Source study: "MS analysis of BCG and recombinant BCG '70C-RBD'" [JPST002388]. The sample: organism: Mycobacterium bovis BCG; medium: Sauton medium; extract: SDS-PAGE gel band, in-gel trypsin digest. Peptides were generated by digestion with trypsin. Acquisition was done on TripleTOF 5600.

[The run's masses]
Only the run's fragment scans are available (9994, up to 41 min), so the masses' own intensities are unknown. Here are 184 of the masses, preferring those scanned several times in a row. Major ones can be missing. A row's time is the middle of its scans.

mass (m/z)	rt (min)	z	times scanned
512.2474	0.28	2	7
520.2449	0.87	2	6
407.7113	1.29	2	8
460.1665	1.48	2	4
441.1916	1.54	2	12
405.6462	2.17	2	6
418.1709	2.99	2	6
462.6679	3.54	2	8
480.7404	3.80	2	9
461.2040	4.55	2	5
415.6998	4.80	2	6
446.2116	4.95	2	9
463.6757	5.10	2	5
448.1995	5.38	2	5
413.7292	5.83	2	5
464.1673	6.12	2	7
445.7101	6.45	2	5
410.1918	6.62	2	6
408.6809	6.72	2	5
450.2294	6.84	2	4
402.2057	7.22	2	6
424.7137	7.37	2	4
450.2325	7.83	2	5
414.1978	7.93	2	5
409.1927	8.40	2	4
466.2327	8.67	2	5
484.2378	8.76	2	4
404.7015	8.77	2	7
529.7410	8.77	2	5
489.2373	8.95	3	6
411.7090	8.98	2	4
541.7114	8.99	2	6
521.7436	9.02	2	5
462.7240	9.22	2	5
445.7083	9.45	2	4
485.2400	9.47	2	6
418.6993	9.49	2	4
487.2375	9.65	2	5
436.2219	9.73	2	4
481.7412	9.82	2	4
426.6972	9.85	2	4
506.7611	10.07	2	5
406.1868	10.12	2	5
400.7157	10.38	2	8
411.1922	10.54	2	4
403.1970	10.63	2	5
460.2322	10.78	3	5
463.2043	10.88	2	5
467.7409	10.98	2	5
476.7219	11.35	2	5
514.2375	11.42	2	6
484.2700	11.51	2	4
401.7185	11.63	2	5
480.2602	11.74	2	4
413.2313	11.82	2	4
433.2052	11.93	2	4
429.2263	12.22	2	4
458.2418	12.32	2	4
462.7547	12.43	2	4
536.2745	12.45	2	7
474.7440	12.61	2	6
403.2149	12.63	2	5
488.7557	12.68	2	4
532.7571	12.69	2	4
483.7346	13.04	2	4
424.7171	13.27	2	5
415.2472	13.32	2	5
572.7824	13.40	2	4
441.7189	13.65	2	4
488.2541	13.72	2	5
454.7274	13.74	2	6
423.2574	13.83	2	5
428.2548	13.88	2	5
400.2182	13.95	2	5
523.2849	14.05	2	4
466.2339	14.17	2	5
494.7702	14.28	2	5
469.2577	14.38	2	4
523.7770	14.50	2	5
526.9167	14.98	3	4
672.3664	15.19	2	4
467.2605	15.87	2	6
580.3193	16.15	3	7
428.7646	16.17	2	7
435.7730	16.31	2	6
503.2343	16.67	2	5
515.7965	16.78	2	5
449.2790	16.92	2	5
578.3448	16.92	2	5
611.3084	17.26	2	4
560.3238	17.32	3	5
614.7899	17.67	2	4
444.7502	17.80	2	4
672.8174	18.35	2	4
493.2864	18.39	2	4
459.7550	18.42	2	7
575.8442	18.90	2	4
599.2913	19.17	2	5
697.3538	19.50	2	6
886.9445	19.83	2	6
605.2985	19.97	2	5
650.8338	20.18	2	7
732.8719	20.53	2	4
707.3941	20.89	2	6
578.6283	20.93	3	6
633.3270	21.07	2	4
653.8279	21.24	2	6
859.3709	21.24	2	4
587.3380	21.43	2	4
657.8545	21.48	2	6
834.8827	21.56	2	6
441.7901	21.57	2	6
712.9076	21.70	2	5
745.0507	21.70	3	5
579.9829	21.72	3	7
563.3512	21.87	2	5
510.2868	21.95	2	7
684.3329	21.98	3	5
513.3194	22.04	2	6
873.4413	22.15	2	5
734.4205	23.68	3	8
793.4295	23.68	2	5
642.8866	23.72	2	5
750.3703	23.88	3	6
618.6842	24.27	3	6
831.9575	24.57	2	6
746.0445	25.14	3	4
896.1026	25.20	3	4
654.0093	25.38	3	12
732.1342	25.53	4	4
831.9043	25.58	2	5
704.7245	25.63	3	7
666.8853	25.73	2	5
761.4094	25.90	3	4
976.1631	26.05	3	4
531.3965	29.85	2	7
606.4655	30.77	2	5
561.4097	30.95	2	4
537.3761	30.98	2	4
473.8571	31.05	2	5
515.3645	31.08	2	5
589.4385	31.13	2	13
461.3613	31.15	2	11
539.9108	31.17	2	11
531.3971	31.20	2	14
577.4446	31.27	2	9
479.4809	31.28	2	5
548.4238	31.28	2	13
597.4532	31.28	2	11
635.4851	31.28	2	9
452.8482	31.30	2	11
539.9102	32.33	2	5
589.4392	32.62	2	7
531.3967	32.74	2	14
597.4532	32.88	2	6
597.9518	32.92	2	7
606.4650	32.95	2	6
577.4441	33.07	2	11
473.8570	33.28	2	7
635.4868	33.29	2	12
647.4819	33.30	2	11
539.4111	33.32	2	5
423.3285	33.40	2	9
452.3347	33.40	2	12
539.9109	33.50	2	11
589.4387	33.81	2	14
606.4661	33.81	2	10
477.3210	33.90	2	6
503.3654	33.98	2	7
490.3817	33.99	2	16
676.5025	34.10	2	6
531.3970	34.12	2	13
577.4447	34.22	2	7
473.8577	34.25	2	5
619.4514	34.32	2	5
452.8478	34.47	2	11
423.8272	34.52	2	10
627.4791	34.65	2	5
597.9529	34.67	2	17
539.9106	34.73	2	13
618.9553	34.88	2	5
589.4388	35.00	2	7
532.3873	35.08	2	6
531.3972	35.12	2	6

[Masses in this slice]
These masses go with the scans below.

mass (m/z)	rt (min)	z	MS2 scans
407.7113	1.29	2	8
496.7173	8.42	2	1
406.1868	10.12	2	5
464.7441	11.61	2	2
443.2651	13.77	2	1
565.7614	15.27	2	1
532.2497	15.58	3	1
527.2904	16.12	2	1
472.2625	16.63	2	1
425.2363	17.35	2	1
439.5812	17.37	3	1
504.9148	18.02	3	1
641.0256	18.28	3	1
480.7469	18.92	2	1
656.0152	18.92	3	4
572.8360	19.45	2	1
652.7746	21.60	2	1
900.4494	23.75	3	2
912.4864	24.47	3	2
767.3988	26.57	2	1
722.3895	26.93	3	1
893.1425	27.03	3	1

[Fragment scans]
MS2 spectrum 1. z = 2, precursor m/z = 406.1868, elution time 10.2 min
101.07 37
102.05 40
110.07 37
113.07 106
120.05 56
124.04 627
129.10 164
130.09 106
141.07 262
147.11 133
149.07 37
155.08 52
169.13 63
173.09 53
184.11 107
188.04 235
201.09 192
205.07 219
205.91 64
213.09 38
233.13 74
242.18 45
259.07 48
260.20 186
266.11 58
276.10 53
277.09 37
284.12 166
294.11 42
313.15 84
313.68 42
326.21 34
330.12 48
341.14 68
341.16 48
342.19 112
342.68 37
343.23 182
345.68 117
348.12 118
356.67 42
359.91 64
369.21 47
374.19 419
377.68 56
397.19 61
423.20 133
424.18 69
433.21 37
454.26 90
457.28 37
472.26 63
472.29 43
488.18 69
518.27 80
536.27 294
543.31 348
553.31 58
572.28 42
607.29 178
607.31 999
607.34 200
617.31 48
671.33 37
Assignments:
102.05: imm(E)
129.10: y1-H2O
130.09: y1-NH3
141.07: b2-CH4SO
147.11: y1
205.07: b2
242.18: y2-H2O
260.20: y2
276.10: b3
330.12: internal-M(+15.99)AE-H2O
343.23: y3-CH4SO
345.68: y6-CH4SO++
348.12: internal-M(+15.99)AE
374.19: prec-CH4SO++
377.68: y6++
397.19: prec-H2O++
488.18: b5-CH4SO
518.27: y4-H2O
536.27: y4
543.31: y5-CH4SO
607.31: y5
First choice: GM(+15.99)AEM(+15.99)LK (confidence 99%)

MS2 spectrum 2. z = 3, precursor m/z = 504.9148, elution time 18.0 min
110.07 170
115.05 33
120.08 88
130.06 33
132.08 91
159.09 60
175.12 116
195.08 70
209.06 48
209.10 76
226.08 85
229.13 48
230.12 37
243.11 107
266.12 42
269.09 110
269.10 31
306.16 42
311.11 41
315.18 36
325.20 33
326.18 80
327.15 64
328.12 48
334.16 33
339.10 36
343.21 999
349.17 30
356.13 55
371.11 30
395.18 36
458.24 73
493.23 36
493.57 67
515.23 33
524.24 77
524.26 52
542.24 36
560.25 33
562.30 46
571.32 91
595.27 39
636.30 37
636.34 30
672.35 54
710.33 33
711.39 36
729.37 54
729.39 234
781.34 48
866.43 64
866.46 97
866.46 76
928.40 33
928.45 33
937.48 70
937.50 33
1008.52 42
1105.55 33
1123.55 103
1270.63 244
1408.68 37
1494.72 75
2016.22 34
Assignments:
110.07: imm(H)
120.08: imm(F)
159.09: imm(W)
175.12: y1
195.08: internal-HG
209.10: internal-AH
226.08: b2-NH3
229.13: y2-NH3
243.11: b2
266.12: internal-AHG
306.16: internal-FW-CO
325.20: y3-H2O
326.18: y3-NH3
334.16: internal-FW
343.21: y3
395.18: internal-WAH
458.24: y4
542.24: internal-FWAH
562.30: y10++
571.32: y5
672.35: y6
711.39: y7-H2O
729.39: y7
866.46: y8
937.48: y9
1105.55: y10-H2O
1123.55: y10
1270.63: y11
First choice: NQFWAHGTLDPAR (confidence 99%)

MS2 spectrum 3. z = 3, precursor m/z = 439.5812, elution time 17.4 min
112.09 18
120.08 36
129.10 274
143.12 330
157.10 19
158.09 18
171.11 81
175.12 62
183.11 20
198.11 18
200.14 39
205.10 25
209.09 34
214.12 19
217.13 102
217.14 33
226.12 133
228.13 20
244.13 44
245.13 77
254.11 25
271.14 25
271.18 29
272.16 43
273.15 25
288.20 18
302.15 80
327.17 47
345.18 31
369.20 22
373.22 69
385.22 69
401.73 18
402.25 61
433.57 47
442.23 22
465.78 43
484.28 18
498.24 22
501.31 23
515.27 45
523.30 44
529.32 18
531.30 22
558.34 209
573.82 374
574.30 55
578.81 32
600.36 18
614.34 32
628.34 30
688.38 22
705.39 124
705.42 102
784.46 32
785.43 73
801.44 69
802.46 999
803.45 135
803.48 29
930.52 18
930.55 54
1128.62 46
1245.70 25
Assignments:
112.09: imm(R-NH3)
120.08: imm(F)
129.10: internal-GV-CO
143.12: a2
157.10: internal-GV
158.09: y1-NH3
171.11: b2
175.12: y1
205.10: internal-FG
214.12: internal-VN
217.13: internal-PF-CO
244.13: internal-DK
245.13: internal-PF
271.14: internal-GVN
271.18: y2-NH3
272.16: b3
288.20: y2
302.15: internal-PFG
327.17: internal-TDK-H2O
345.18: internal-TDK
373.22: internal-KPF
385.22: y3-NH3
401.73: y7++
402.25: y3
433.57: prec-H2O+++
442.23: internal-TDKP
465.78: y8++
484.28: y4-NH3
498.24: b5-NH3
501.31: y4
515.27: b5
523.30: y9++
558.34: y5
573.82: y10++
614.34: y11-H2O++
628.34: internal-PFGVNI
688.38: y6-NH3
705.39: y6
785.43: y7-NH3
802.46: y7
803.45: y7 isotope
930.55: y8
1128.62: y10-H2O
1245.70: y11
First choice: AVTDKPFGVNIR (confidence 99%)

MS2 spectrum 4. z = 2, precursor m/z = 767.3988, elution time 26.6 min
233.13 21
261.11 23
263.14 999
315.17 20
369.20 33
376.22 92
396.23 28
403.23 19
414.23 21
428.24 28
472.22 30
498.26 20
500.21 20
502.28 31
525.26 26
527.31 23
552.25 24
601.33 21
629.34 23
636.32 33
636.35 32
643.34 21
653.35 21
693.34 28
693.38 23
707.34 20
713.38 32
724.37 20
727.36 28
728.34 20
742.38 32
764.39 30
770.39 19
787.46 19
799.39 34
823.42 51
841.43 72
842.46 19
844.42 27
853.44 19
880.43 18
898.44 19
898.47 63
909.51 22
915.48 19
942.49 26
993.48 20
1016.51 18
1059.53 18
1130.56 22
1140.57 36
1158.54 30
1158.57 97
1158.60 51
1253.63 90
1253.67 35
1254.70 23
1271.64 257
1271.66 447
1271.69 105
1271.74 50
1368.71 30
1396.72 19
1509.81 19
Assignments:
263.14: y2
315.17: b4
376.22: y3
396.23: b5-H2O
414.23: b5
527.31: b6
636.35: y5
693.34: y6
764.39: y7
770.39: b8
823.42: b9-H2O
841.43: b9
880.43: b10-H2O
898.47: b10
1140.57: b12-H2O
1158.57: b12
1253.67: b13-H2O
1271.66: b13
1368.71: b14
First choice: VAGSVLDQAGPYLPF (confidence 99%)

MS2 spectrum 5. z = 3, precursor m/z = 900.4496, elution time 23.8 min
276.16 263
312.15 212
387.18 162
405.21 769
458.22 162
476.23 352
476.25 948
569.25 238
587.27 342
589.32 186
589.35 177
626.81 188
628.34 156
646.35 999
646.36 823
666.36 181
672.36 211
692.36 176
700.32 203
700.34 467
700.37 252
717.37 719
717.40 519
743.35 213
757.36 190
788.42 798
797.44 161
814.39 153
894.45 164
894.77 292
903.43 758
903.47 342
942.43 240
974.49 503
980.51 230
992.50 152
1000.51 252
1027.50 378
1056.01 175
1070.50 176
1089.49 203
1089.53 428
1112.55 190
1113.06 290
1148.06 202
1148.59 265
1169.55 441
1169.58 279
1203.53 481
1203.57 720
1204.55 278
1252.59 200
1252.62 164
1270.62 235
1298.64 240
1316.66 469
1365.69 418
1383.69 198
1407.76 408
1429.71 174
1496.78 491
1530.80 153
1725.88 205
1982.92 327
Assignments:
276.16: y2
312.15: b3-H2O
387.18: b4
405.21: y3
458.22: b5
476.25: y4
569.25: b6-H2O
587.27: b6
589.32: y5
628.34: y6-H2O
646.35: y6
672.36: a7
700.34: b7
700.37: y7-NH3
717.40: y7
757.36: b8
788.42: y8
814.39: b9
894.45: prec-H2O+++
894.77: prec-NH3+++
903.47: y9
942.43: b10
974.49: y10
1000.51: y20++
1070.50: b11
1089.53: y11
1112.55: y22-H2O++
1113.06: y22-NH3++
1148.06: y23-H2O++
1148.59: y23-NH3++
1169.58: b12
1203.57: y12
1204.55: y12 isotope
1252.62: b13-H2O
1270.62: b13
1298.64: y13-H2O
1316.66: y13
1365.69: b14-H2O
1383.69: b14
1429.71: y14
1496.78: b15
1530.80: y15
1725.88: b17
1982.92: b20
First choice: DTIGAELGGQQVTILNDADAAGLAETR (confidence 99%)

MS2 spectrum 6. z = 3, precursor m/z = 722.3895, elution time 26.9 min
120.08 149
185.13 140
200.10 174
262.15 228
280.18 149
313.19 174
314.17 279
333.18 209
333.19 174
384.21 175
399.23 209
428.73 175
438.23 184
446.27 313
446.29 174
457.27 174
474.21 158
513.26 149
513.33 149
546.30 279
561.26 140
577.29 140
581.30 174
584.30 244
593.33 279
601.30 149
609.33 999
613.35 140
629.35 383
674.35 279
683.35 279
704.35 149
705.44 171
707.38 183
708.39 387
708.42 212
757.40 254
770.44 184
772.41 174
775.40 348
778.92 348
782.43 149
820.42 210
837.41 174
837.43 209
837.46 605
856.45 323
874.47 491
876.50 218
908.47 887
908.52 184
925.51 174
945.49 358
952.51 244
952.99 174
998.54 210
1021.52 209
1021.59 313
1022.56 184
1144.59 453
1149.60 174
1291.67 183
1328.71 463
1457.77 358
Assignments:
120.08: imm(F)
185.13: internal-LA
200.10: internal-AQ
262.15: y2
313.19: internal-AQL
314.17: internal-LAE
333.19: y3
399.23: b4
446.27: y4
546.30: b5
609.33: y5
674.35: b6
708.42: y6
757.40: b7-H2O
775.40: b7
820.42: y7-NH3
837.46: y7
856.45: b8-H2O
874.47: b8
908.47: y8
925.51: y17-H2O++
945.49: b9
998.54: b10-H2O
1021.59: y9
1144.59: b11
1149.60: y10
1291.67: y12
1328.71: b13
1457.77: b14
First choice: PLSTFQTVAAQLAEVYIASR (confidence 99%)

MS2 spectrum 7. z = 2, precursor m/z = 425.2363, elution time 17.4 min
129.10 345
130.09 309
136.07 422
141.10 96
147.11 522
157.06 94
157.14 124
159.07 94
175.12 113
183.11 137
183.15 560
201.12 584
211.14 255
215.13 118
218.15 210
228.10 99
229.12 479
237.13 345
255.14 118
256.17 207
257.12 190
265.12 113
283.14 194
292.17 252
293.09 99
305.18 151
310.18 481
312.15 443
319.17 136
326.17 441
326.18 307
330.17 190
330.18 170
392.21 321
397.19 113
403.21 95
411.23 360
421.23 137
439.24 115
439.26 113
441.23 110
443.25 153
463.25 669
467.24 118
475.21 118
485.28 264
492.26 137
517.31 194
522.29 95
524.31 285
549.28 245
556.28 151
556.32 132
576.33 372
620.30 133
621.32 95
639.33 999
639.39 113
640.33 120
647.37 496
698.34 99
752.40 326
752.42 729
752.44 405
Assignments:
129.10: y1-H2O
130.09: y1-NH3
136.07: imm(Y)
147.11: y1
183.15: a2
211.14: b2
292.17: y2-H2O
310.18: y2
312.15: internal-DLT-H2O
326.17: b3
330.17: internal-DLT
411.23: y3
439.26: b4
443.25: internal-LDLT
522.29: b5-H2O
524.31: y4
621.32: y5-H2O
639.33: y5
752.42: y6
First choice: PLDLTYK (confidence 99%)

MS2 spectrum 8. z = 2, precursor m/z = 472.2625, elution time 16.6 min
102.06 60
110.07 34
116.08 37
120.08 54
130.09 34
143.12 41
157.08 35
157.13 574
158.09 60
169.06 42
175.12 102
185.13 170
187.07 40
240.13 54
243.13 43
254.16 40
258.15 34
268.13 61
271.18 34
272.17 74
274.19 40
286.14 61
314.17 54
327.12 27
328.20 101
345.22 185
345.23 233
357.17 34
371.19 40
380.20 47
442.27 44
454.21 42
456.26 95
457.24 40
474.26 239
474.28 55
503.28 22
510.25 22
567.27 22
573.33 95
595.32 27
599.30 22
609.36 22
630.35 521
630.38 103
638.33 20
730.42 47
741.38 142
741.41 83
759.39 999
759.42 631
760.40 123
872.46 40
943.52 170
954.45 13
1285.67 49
Assignments:
102.06: imm(E)
157.13: a2
158.09: y1-NH3
169.06: internal-EG-H2O
175.12: y1
185.13: b2
187.07: internal-EG
243.13: internal-IE
268.13: internal-EGV-H2O
271.18: y2-NH3
286.14: internal-EGV
314.17: b3
328.20: y3-NH3
345.23: y3
371.19: b4
380.20: y7++
456.26: y4-H2O
457.24: y4-NH3
474.26: y4
573.33: y5
599.30: b6
630.35: y6
638.33: b7-H2O
741.38: y7-H2O
759.39: y7
760.40: y7 isotope
872.46: y8
943.52: prec
First choice: AIEGVEGLR (confidence 99%)

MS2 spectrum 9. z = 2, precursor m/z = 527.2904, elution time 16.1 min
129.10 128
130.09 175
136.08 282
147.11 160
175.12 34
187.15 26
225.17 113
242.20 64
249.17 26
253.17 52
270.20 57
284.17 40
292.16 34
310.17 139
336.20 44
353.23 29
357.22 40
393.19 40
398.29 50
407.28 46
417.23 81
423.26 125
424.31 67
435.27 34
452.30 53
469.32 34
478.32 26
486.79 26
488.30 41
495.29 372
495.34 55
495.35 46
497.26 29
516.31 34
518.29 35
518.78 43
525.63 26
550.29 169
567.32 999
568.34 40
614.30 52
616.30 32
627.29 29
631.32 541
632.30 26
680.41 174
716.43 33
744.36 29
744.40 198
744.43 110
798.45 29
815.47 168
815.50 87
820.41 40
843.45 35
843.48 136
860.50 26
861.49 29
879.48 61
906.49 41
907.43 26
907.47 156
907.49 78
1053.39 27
Assignments:
129.10: y1-H2O
130.09: y1-NH3
136.08: imm(Y)
147.11: y1
242.20: a2
253.17: b2-NH3
270.20: b2
292.16: y2-H2O
310.17: y2
353.23: b3-CH4SO
417.23: b3
423.26: y3
452.30: b4-CH4SO
495.29: prec-CH4SO++
518.29: prec-H2O++
518.78: prec-NH3++
567.32: b5-CH4SO
614.30: b5-NH3
631.32: b5
680.41: b6-CH4SO
744.40: b6
843.48: b7-CH4SO
879.48: y7-H2O
907.47: b7
First choice: RLM(+15.99)VDLYK (confidence 95%)

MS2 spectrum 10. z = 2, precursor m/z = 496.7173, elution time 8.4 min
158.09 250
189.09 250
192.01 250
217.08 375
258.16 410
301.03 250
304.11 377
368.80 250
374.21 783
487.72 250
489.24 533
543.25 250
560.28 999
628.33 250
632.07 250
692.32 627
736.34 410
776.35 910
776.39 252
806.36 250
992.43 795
Assignments:
158.09: y1-NH3
217.08: b2
304.11: b3
374.21: y3
487.72: prec-H2O++
489.24: y4
543.25: y5-NH3
560.28: y5
776.35: y7
992.43: prec
First choice: SESEADQAR (confidence 99%)

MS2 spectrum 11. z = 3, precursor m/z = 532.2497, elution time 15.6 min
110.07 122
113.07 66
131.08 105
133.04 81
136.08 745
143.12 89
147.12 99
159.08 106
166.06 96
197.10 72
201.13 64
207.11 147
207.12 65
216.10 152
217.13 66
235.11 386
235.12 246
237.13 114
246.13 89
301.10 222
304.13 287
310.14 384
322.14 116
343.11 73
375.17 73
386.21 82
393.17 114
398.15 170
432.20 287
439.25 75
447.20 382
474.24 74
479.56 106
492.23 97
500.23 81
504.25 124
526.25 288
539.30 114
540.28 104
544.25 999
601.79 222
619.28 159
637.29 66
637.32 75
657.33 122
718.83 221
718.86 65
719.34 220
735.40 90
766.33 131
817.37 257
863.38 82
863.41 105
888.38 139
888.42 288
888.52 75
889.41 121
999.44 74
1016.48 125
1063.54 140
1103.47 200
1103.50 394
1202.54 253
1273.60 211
Assignments:
110.07: imm(H)
131.08: a2
133.04: imm(C(cam))
136.08: imm(Y)
147.12: y1
159.08: b2
207.11: internal-YA-CO
207.12: internal-PH-CO
216.10: internal-SQ
235.11: internal-YA
235.12: internal-PH
301.10: internal-HM(+31.99)
304.13: b3-H2O
310.14: y2
322.14: b3
375.17: b4-H2O
386.21: internal-AVSQ
393.17: b4
398.15: internal-PHM(+31.99)
447.20: y3
474.24: b5-H2O
479.56: y12+++
492.23: b5
500.23: y8-NH3++
526.25: prec-H2O+++
544.25: y4
601.79: y10++
637.32: y11++
657.33: y5
718.83: y12++
719.34: y12++ isotope
817.37: y6
888.42: y7
999.44: y8-NH3
1016.48: y8
1103.50: y9
1202.54: y10
1273.60: y11
First choice: GTYAVSQAC(+57.02)IPHM(+31.99)K (confidence 90%)

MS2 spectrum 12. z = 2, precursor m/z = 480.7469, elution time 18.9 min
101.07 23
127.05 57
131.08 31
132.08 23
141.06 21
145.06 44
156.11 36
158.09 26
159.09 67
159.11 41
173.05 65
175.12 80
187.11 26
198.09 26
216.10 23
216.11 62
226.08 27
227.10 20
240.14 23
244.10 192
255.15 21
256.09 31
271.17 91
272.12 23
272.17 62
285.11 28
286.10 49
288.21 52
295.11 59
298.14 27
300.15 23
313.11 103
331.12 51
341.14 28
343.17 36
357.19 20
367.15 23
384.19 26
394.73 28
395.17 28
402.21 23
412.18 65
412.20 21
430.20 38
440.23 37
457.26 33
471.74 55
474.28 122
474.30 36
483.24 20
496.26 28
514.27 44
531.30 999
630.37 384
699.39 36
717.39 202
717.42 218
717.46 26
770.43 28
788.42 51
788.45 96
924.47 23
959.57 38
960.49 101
Assignments:
145.06: a2
158.09: y1-NH3
159.09: imm(W)
159.11: internal-SV-CO
173.05: b2
175.12: y1
187.11: internal-SV
216.10: a3
226.08: b3-H2O
244.10: b3
271.17: y2-NH3
288.21: y2
313.11: b4-H2O
331.12: b4
343.17: internal-VGW
394.73: y7++
412.18: b5-H2O
430.20: b5
457.26: y3-NH3
471.74: prec-H2O++
474.28: y3
514.27: y4-NH3
531.30: y4
630.37: y5
699.39: y6-H2O
717.39: y6
770.43: y7-H2O
788.45: y7
960.49: prec
First choice: GDASVGWLR (confidence 99%)

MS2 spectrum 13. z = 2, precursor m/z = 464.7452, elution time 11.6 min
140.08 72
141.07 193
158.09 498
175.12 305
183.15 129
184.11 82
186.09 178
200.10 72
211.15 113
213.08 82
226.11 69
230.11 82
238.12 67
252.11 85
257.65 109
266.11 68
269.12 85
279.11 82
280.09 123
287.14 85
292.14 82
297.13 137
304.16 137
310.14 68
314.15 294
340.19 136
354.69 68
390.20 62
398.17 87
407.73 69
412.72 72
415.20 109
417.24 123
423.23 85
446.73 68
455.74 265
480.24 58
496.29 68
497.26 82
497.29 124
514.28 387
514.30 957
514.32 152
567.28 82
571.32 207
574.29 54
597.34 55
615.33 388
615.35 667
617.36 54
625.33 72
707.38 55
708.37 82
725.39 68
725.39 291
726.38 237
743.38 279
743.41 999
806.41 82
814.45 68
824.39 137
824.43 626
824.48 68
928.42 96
Assignments:
158.09: a2
175.12: y1
183.15: internal-PI-CO
186.09: b2
200.10: internal-AQ
211.15: internal-PI
230.11: internal-QT
257.65: y4++
287.14: y2-NH3
297.13: b3-NH3
304.16: y2
314.15: b3
340.19: internal-PIE
398.17: b4-NH3
407.73: y7++
415.20: b4
417.24: y3
455.74: prec-H2O++
496.29: y4-H2O
497.29: y4-NH3
514.30: y4
597.34: y5-H2O
615.35: y5
625.33: b6
725.39: y6-H2O
726.38: y6-NH3
743.41: y6
814.45: y7
First choice: NAQTPIER (confidence 99%)

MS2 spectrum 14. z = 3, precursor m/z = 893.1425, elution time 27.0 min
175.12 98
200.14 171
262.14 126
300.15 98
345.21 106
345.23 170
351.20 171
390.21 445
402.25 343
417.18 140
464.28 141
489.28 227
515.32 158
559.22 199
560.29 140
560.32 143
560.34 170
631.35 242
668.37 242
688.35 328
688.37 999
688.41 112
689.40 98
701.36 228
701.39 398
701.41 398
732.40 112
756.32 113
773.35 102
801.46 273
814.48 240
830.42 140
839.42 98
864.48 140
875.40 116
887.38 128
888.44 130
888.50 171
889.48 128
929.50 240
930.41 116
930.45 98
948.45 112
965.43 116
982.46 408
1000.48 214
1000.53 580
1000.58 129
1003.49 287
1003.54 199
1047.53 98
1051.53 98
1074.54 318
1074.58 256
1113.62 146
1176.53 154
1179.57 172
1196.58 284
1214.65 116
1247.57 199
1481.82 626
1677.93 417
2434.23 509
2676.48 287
Assignments: no ion series assigned
First choice: not identified

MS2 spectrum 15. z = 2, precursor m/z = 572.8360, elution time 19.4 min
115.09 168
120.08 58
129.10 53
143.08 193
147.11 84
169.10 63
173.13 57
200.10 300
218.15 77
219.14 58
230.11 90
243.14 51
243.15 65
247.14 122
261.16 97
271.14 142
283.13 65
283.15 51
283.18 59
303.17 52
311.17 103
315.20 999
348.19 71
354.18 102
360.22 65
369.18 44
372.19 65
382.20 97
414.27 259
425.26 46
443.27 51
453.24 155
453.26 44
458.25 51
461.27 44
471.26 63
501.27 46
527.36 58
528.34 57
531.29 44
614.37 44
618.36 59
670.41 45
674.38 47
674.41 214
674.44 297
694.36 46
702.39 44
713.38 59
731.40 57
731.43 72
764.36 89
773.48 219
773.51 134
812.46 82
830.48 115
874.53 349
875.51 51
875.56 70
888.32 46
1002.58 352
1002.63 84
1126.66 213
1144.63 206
Assignments:
115.09: a2
120.08: imm(F)
129.10: y1-H2O
143.08: b2
147.11: y1
169.10: internal-PA
200.10: b3
218.15: y2
230.11: internal-GAT
247.14: internal-VF
261.16: internal-FL
271.14: b4
315.20: y3
348.19: internal-TVF
354.18: b5-H2O
360.22: internal-VFL
372.19: b5
414.27: y4
453.24: b6-H2O
461.27: internal-TVFL
471.26: b6
527.36: y5
674.41: y6
713.38: b8-H2O
731.40: b8
773.48: y7
812.46: b9-H2O
830.48: b9
874.53: y8
1002.58: y10
First choice: AAGATVFLVPAK (confidence 99%)

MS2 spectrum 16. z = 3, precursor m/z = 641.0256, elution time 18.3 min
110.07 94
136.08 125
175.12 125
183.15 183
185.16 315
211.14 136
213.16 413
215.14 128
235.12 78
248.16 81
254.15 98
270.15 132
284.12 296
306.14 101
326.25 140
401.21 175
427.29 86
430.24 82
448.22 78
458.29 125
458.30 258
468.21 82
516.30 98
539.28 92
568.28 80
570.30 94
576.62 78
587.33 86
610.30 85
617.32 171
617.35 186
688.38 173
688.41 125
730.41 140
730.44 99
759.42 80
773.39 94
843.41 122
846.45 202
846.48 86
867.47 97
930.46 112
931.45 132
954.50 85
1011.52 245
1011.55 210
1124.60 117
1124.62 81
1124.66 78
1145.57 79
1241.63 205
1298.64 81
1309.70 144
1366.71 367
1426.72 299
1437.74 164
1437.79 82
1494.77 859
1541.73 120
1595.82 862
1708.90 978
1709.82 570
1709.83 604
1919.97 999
Assignments:
110.07: imm(H)
175.12: y1
185.16: a2
213.16: b2
215.14: internal-IT
326.25: b3
427.29: b4
516.30: y5
570.30: y18+++
587.33: b13-H2O++
617.35: y6
730.41: y7
846.45: y18-NH3++
867.47: y8
954.50: y9
1011.52: y10
1124.62: y11
1309.70: y13
1366.71: y14
1437.74: y15
1494.77: y16
1595.82: y17
1708.90: y18
First choice: LVITGAGGQLGSHLTAQAAR (confidence 99%)

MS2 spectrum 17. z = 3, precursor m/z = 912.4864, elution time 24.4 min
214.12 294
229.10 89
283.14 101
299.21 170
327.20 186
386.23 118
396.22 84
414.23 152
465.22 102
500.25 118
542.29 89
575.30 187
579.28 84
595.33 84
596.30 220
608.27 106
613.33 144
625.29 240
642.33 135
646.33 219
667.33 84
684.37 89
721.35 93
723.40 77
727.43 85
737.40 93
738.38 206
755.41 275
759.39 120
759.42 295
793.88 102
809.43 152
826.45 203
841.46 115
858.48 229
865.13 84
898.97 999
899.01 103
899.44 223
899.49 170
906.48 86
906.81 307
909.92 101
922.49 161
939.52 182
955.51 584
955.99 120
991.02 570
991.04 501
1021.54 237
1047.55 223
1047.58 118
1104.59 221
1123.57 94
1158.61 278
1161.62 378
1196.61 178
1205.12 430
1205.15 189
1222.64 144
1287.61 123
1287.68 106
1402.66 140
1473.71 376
Assignments:
214.12: b3
299.21: a4
327.20: b4
396.22: b5-H2O
414.23: b5
500.25: y6-H2O
575.30: y7
625.29: b7-NH3
642.33: b7
646.33: y8
737.40: b8-H2O
738.38: b8-NH3
755.41: b8
759.42: y9
793.88: y16++
809.43: b9-NH3
826.45: b9
841.46: y10-NH3
858.48: y10
865.13: y26+++
898.97: y18++
906.48: prec-H2O+++
906.81: prec-NH3+++
922.49: b10-NH3
939.52: b10
955.51: y19++
991.02: y20++
1021.54: y11
1047.58: y21++
1104.59: y22++
1158.61: y12
1161.62: y23++
1196.61: y24-NH3++
1205.12: y24++
1287.61: y13
1402.66: y14
1473.71: y15
First choice: AAALSNNLALPILADEHYVLAGGSAGAR (confidence 99%)

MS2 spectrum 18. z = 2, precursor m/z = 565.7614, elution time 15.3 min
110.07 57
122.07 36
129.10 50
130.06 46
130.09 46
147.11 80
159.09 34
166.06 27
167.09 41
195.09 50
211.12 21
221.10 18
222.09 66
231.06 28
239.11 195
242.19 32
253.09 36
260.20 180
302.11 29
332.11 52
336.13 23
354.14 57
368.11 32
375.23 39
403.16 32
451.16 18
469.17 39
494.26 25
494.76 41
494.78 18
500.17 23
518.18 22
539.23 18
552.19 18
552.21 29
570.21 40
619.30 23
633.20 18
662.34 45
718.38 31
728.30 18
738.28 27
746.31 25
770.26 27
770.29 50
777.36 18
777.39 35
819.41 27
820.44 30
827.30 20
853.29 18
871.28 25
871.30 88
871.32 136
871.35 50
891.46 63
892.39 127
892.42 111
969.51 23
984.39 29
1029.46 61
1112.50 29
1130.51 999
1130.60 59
Assignments:
110.07: imm(H)
129.10: y1-H2O
130.09: y1-NH3
147.11: y1
159.09: imm(W)
211.12: a2
221.10: b2-H2O
239.11: b2
242.19: y2-H2O
260.20: y2
332.11: internal-DDT
336.13: b3-H2O
354.14: b3
375.23: y3
403.16: internal-DTW
451.16: b4-H2O
469.17: b4
518.18: internal-DDTW
552.21: b5-H2O
570.21: b5
662.34: y5
738.28: b6-H2O
777.39: y6
853.29: b7-H2O
871.32: b7
892.42: y7
984.39: b8
1029.46: y8
1130.51: prec
First choice: THDDTWDIK (confidence 90%)

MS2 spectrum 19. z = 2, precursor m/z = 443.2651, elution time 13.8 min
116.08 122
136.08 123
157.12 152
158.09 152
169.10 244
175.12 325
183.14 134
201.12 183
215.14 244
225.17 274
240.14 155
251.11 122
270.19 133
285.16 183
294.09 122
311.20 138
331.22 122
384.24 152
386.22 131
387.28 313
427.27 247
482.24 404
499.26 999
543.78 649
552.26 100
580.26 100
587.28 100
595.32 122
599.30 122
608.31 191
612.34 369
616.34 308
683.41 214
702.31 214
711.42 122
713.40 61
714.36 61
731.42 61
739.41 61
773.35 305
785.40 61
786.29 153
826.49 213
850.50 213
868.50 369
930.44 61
Assignments:
158.09: y1-NH3
175.12: y1
270.19: b2
384.24: b3
387.28: y3
482.24: b4-NH3
499.26: b4
595.32: b5-NH3
612.34: b5
616.34: y5
683.41: a6
711.42: b6
First choice: RLNDLVR (confidence 80%)

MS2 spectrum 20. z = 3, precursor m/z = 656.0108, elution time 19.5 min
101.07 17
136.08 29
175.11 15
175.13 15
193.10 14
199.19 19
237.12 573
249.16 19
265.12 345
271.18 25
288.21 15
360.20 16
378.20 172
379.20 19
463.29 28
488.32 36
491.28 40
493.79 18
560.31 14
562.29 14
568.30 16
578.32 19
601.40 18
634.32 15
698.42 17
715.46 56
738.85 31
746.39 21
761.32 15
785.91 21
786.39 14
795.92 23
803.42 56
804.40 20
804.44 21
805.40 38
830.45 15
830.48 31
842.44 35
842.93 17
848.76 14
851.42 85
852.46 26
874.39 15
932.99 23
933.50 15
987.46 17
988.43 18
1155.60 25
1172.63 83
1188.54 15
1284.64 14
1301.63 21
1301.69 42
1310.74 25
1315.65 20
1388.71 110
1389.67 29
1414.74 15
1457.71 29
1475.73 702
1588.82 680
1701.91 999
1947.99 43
Assignments:
136.08: imm(Y)
175.11: y1
237.12: a2
265.12: b2
271.18: y2-NH3
288.21: y2
360.20: b3-H2O
378.20: b3
463.29: a4
488.32: y4
491.28: b4
493.79: y8++
560.31: b5-H2O
578.32: b5
601.40: y5
698.42: y6-NH3
715.46: y6
785.91: y14-H2O++
786.39: y14-NH3++
830.48: y7
842.44: y15-H2O++
842.93: y15-NH3++
851.42: b8
932.99: y16++
933.50: y16++ isotope
1155.60: y10-NH3
1172.63: y10
1284.64: y11-NH3
1301.69: y11
1388.71: y12
1457.71: y13-H2O
1475.73: y13
1588.82: y14
1701.91: y15
First choice: TYLISSEGERDNLTVLR (confidence 99%)

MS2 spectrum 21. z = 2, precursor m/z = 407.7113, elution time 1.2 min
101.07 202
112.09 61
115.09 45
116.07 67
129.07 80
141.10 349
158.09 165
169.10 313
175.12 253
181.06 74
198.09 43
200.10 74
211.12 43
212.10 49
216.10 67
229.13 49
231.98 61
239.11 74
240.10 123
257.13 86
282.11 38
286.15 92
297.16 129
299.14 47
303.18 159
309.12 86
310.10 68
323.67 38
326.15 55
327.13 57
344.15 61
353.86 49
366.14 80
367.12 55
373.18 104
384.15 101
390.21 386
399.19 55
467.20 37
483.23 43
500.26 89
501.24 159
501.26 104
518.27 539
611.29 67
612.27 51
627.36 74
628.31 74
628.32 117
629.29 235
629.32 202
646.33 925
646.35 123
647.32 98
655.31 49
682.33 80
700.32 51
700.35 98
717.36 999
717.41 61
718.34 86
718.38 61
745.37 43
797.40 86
Assignments:
101.07: imm(Q)
112.09: imm(R-NH3)
129.07: internal-GA
141.10: a2
158.09: y1-NH3
169.10: b2
175.12: y1
198.09: internal-QS-H2O
200.10: internal-AQ
216.10: internal-QS
229.13: y2-NH3
257.13: internal-QQ
286.15: y3-NH3
297.16: b3
303.18: y3
323.67: y6++
326.15: internal-QQS-H2O
344.15: internal-QQS
373.18: y4-NH3
390.21: y4
500.26: y5-H2O
501.24: y5-NH3
518.27: y5
628.32: y6-H2O
646.33: y6
647.32: y6 isotope
700.35: y7-NH3
717.36: y7
First choice: PAQQSGAR (confidence 99%)

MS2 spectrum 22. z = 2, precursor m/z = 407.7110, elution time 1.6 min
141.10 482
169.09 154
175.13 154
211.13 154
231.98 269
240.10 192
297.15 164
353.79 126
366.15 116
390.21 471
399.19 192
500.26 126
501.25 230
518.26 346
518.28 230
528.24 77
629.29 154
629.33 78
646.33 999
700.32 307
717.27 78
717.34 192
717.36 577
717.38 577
Same precursor as scan 21 and at about the same time. Shared peaks include scan 21's b2, b3, y4, y5, y6 and y7.
Assignments:
141.10: a2
169.09: b2
297.15: b3
390.21: y4
399.19: prec-NH3++
500.26: y5-H2O
501.25: y5-NH3
518.26: y5
629.29: y6-NH3
646.33: y6
700.32: y7-NH3
717.36: y7
First choice: PAQQSGAR (confidence 99%)

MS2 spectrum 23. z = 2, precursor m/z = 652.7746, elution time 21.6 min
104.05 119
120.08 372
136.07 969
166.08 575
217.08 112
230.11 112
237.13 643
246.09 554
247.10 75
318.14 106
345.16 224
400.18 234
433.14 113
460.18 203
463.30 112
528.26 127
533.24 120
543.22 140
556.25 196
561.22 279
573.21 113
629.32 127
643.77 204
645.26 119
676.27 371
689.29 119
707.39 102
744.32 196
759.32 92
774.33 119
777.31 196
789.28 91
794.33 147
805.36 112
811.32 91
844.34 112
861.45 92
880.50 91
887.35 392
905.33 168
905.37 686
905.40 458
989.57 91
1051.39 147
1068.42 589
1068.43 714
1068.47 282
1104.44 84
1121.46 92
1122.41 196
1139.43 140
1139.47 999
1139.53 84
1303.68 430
Assignments:
104.05: imm(M)
120.08: imm(F)
136.07: imm(Y)
166.08: y1
217.08: internal-DT
230.11: internal-TQ
237.13: y2
246.09: b2
345.16: b3
400.18: y3
460.18: b4
528.26: y4
533.24: a5
543.22: b5-H2O
561.22: b5
643.77: prec-H2O++
676.27: b6
744.32: y6
759.32: b7-H2O
777.31: b7
887.35: b8-H2O
905.37: b8
1051.39: b9-NH3
1068.43: b9
1121.46: b10-H2O
1122.41: b10-NH3
1139.47: b10
First choice: MNVDTDTQYAF (confidence 99%)

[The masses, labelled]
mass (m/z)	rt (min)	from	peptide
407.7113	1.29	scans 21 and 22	PAQQSGAR
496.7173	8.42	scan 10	SESEADQAR
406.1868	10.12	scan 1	GM(+15.99)AEM(+15.99)LK
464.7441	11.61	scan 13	NAQTPIER
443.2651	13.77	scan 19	RLNDLVR (uncertain)
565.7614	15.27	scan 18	THDDTWDIK
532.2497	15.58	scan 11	GTYAVSQAC(+57.02)IPHM(+31.99)K
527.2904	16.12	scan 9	RLM(+15.99)VDLYK
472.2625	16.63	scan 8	AIEGVEGLR
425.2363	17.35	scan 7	PLDLTYK
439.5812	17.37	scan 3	AVTDKPFGVNIR
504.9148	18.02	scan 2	NQFWAHGTLDPAR
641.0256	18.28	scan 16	LVITGAGGQLGSHLTAQAAR
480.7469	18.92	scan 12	GDASVGWLR
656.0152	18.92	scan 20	TYLISSEGERDNLTVLR
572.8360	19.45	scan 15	AAGATVFLVPAK
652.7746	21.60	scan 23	MNVDTDTQYAF
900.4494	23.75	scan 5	DTIGAELGGQQVTILNDADAAGLAETR
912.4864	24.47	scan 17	AAALSNNLALPILADEHYVLAGGSAGAR
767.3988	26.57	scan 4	VAGSVLDQAGPYLPF
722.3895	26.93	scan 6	PLSTFQTVAAQLAEVYIASR
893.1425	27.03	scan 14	unknown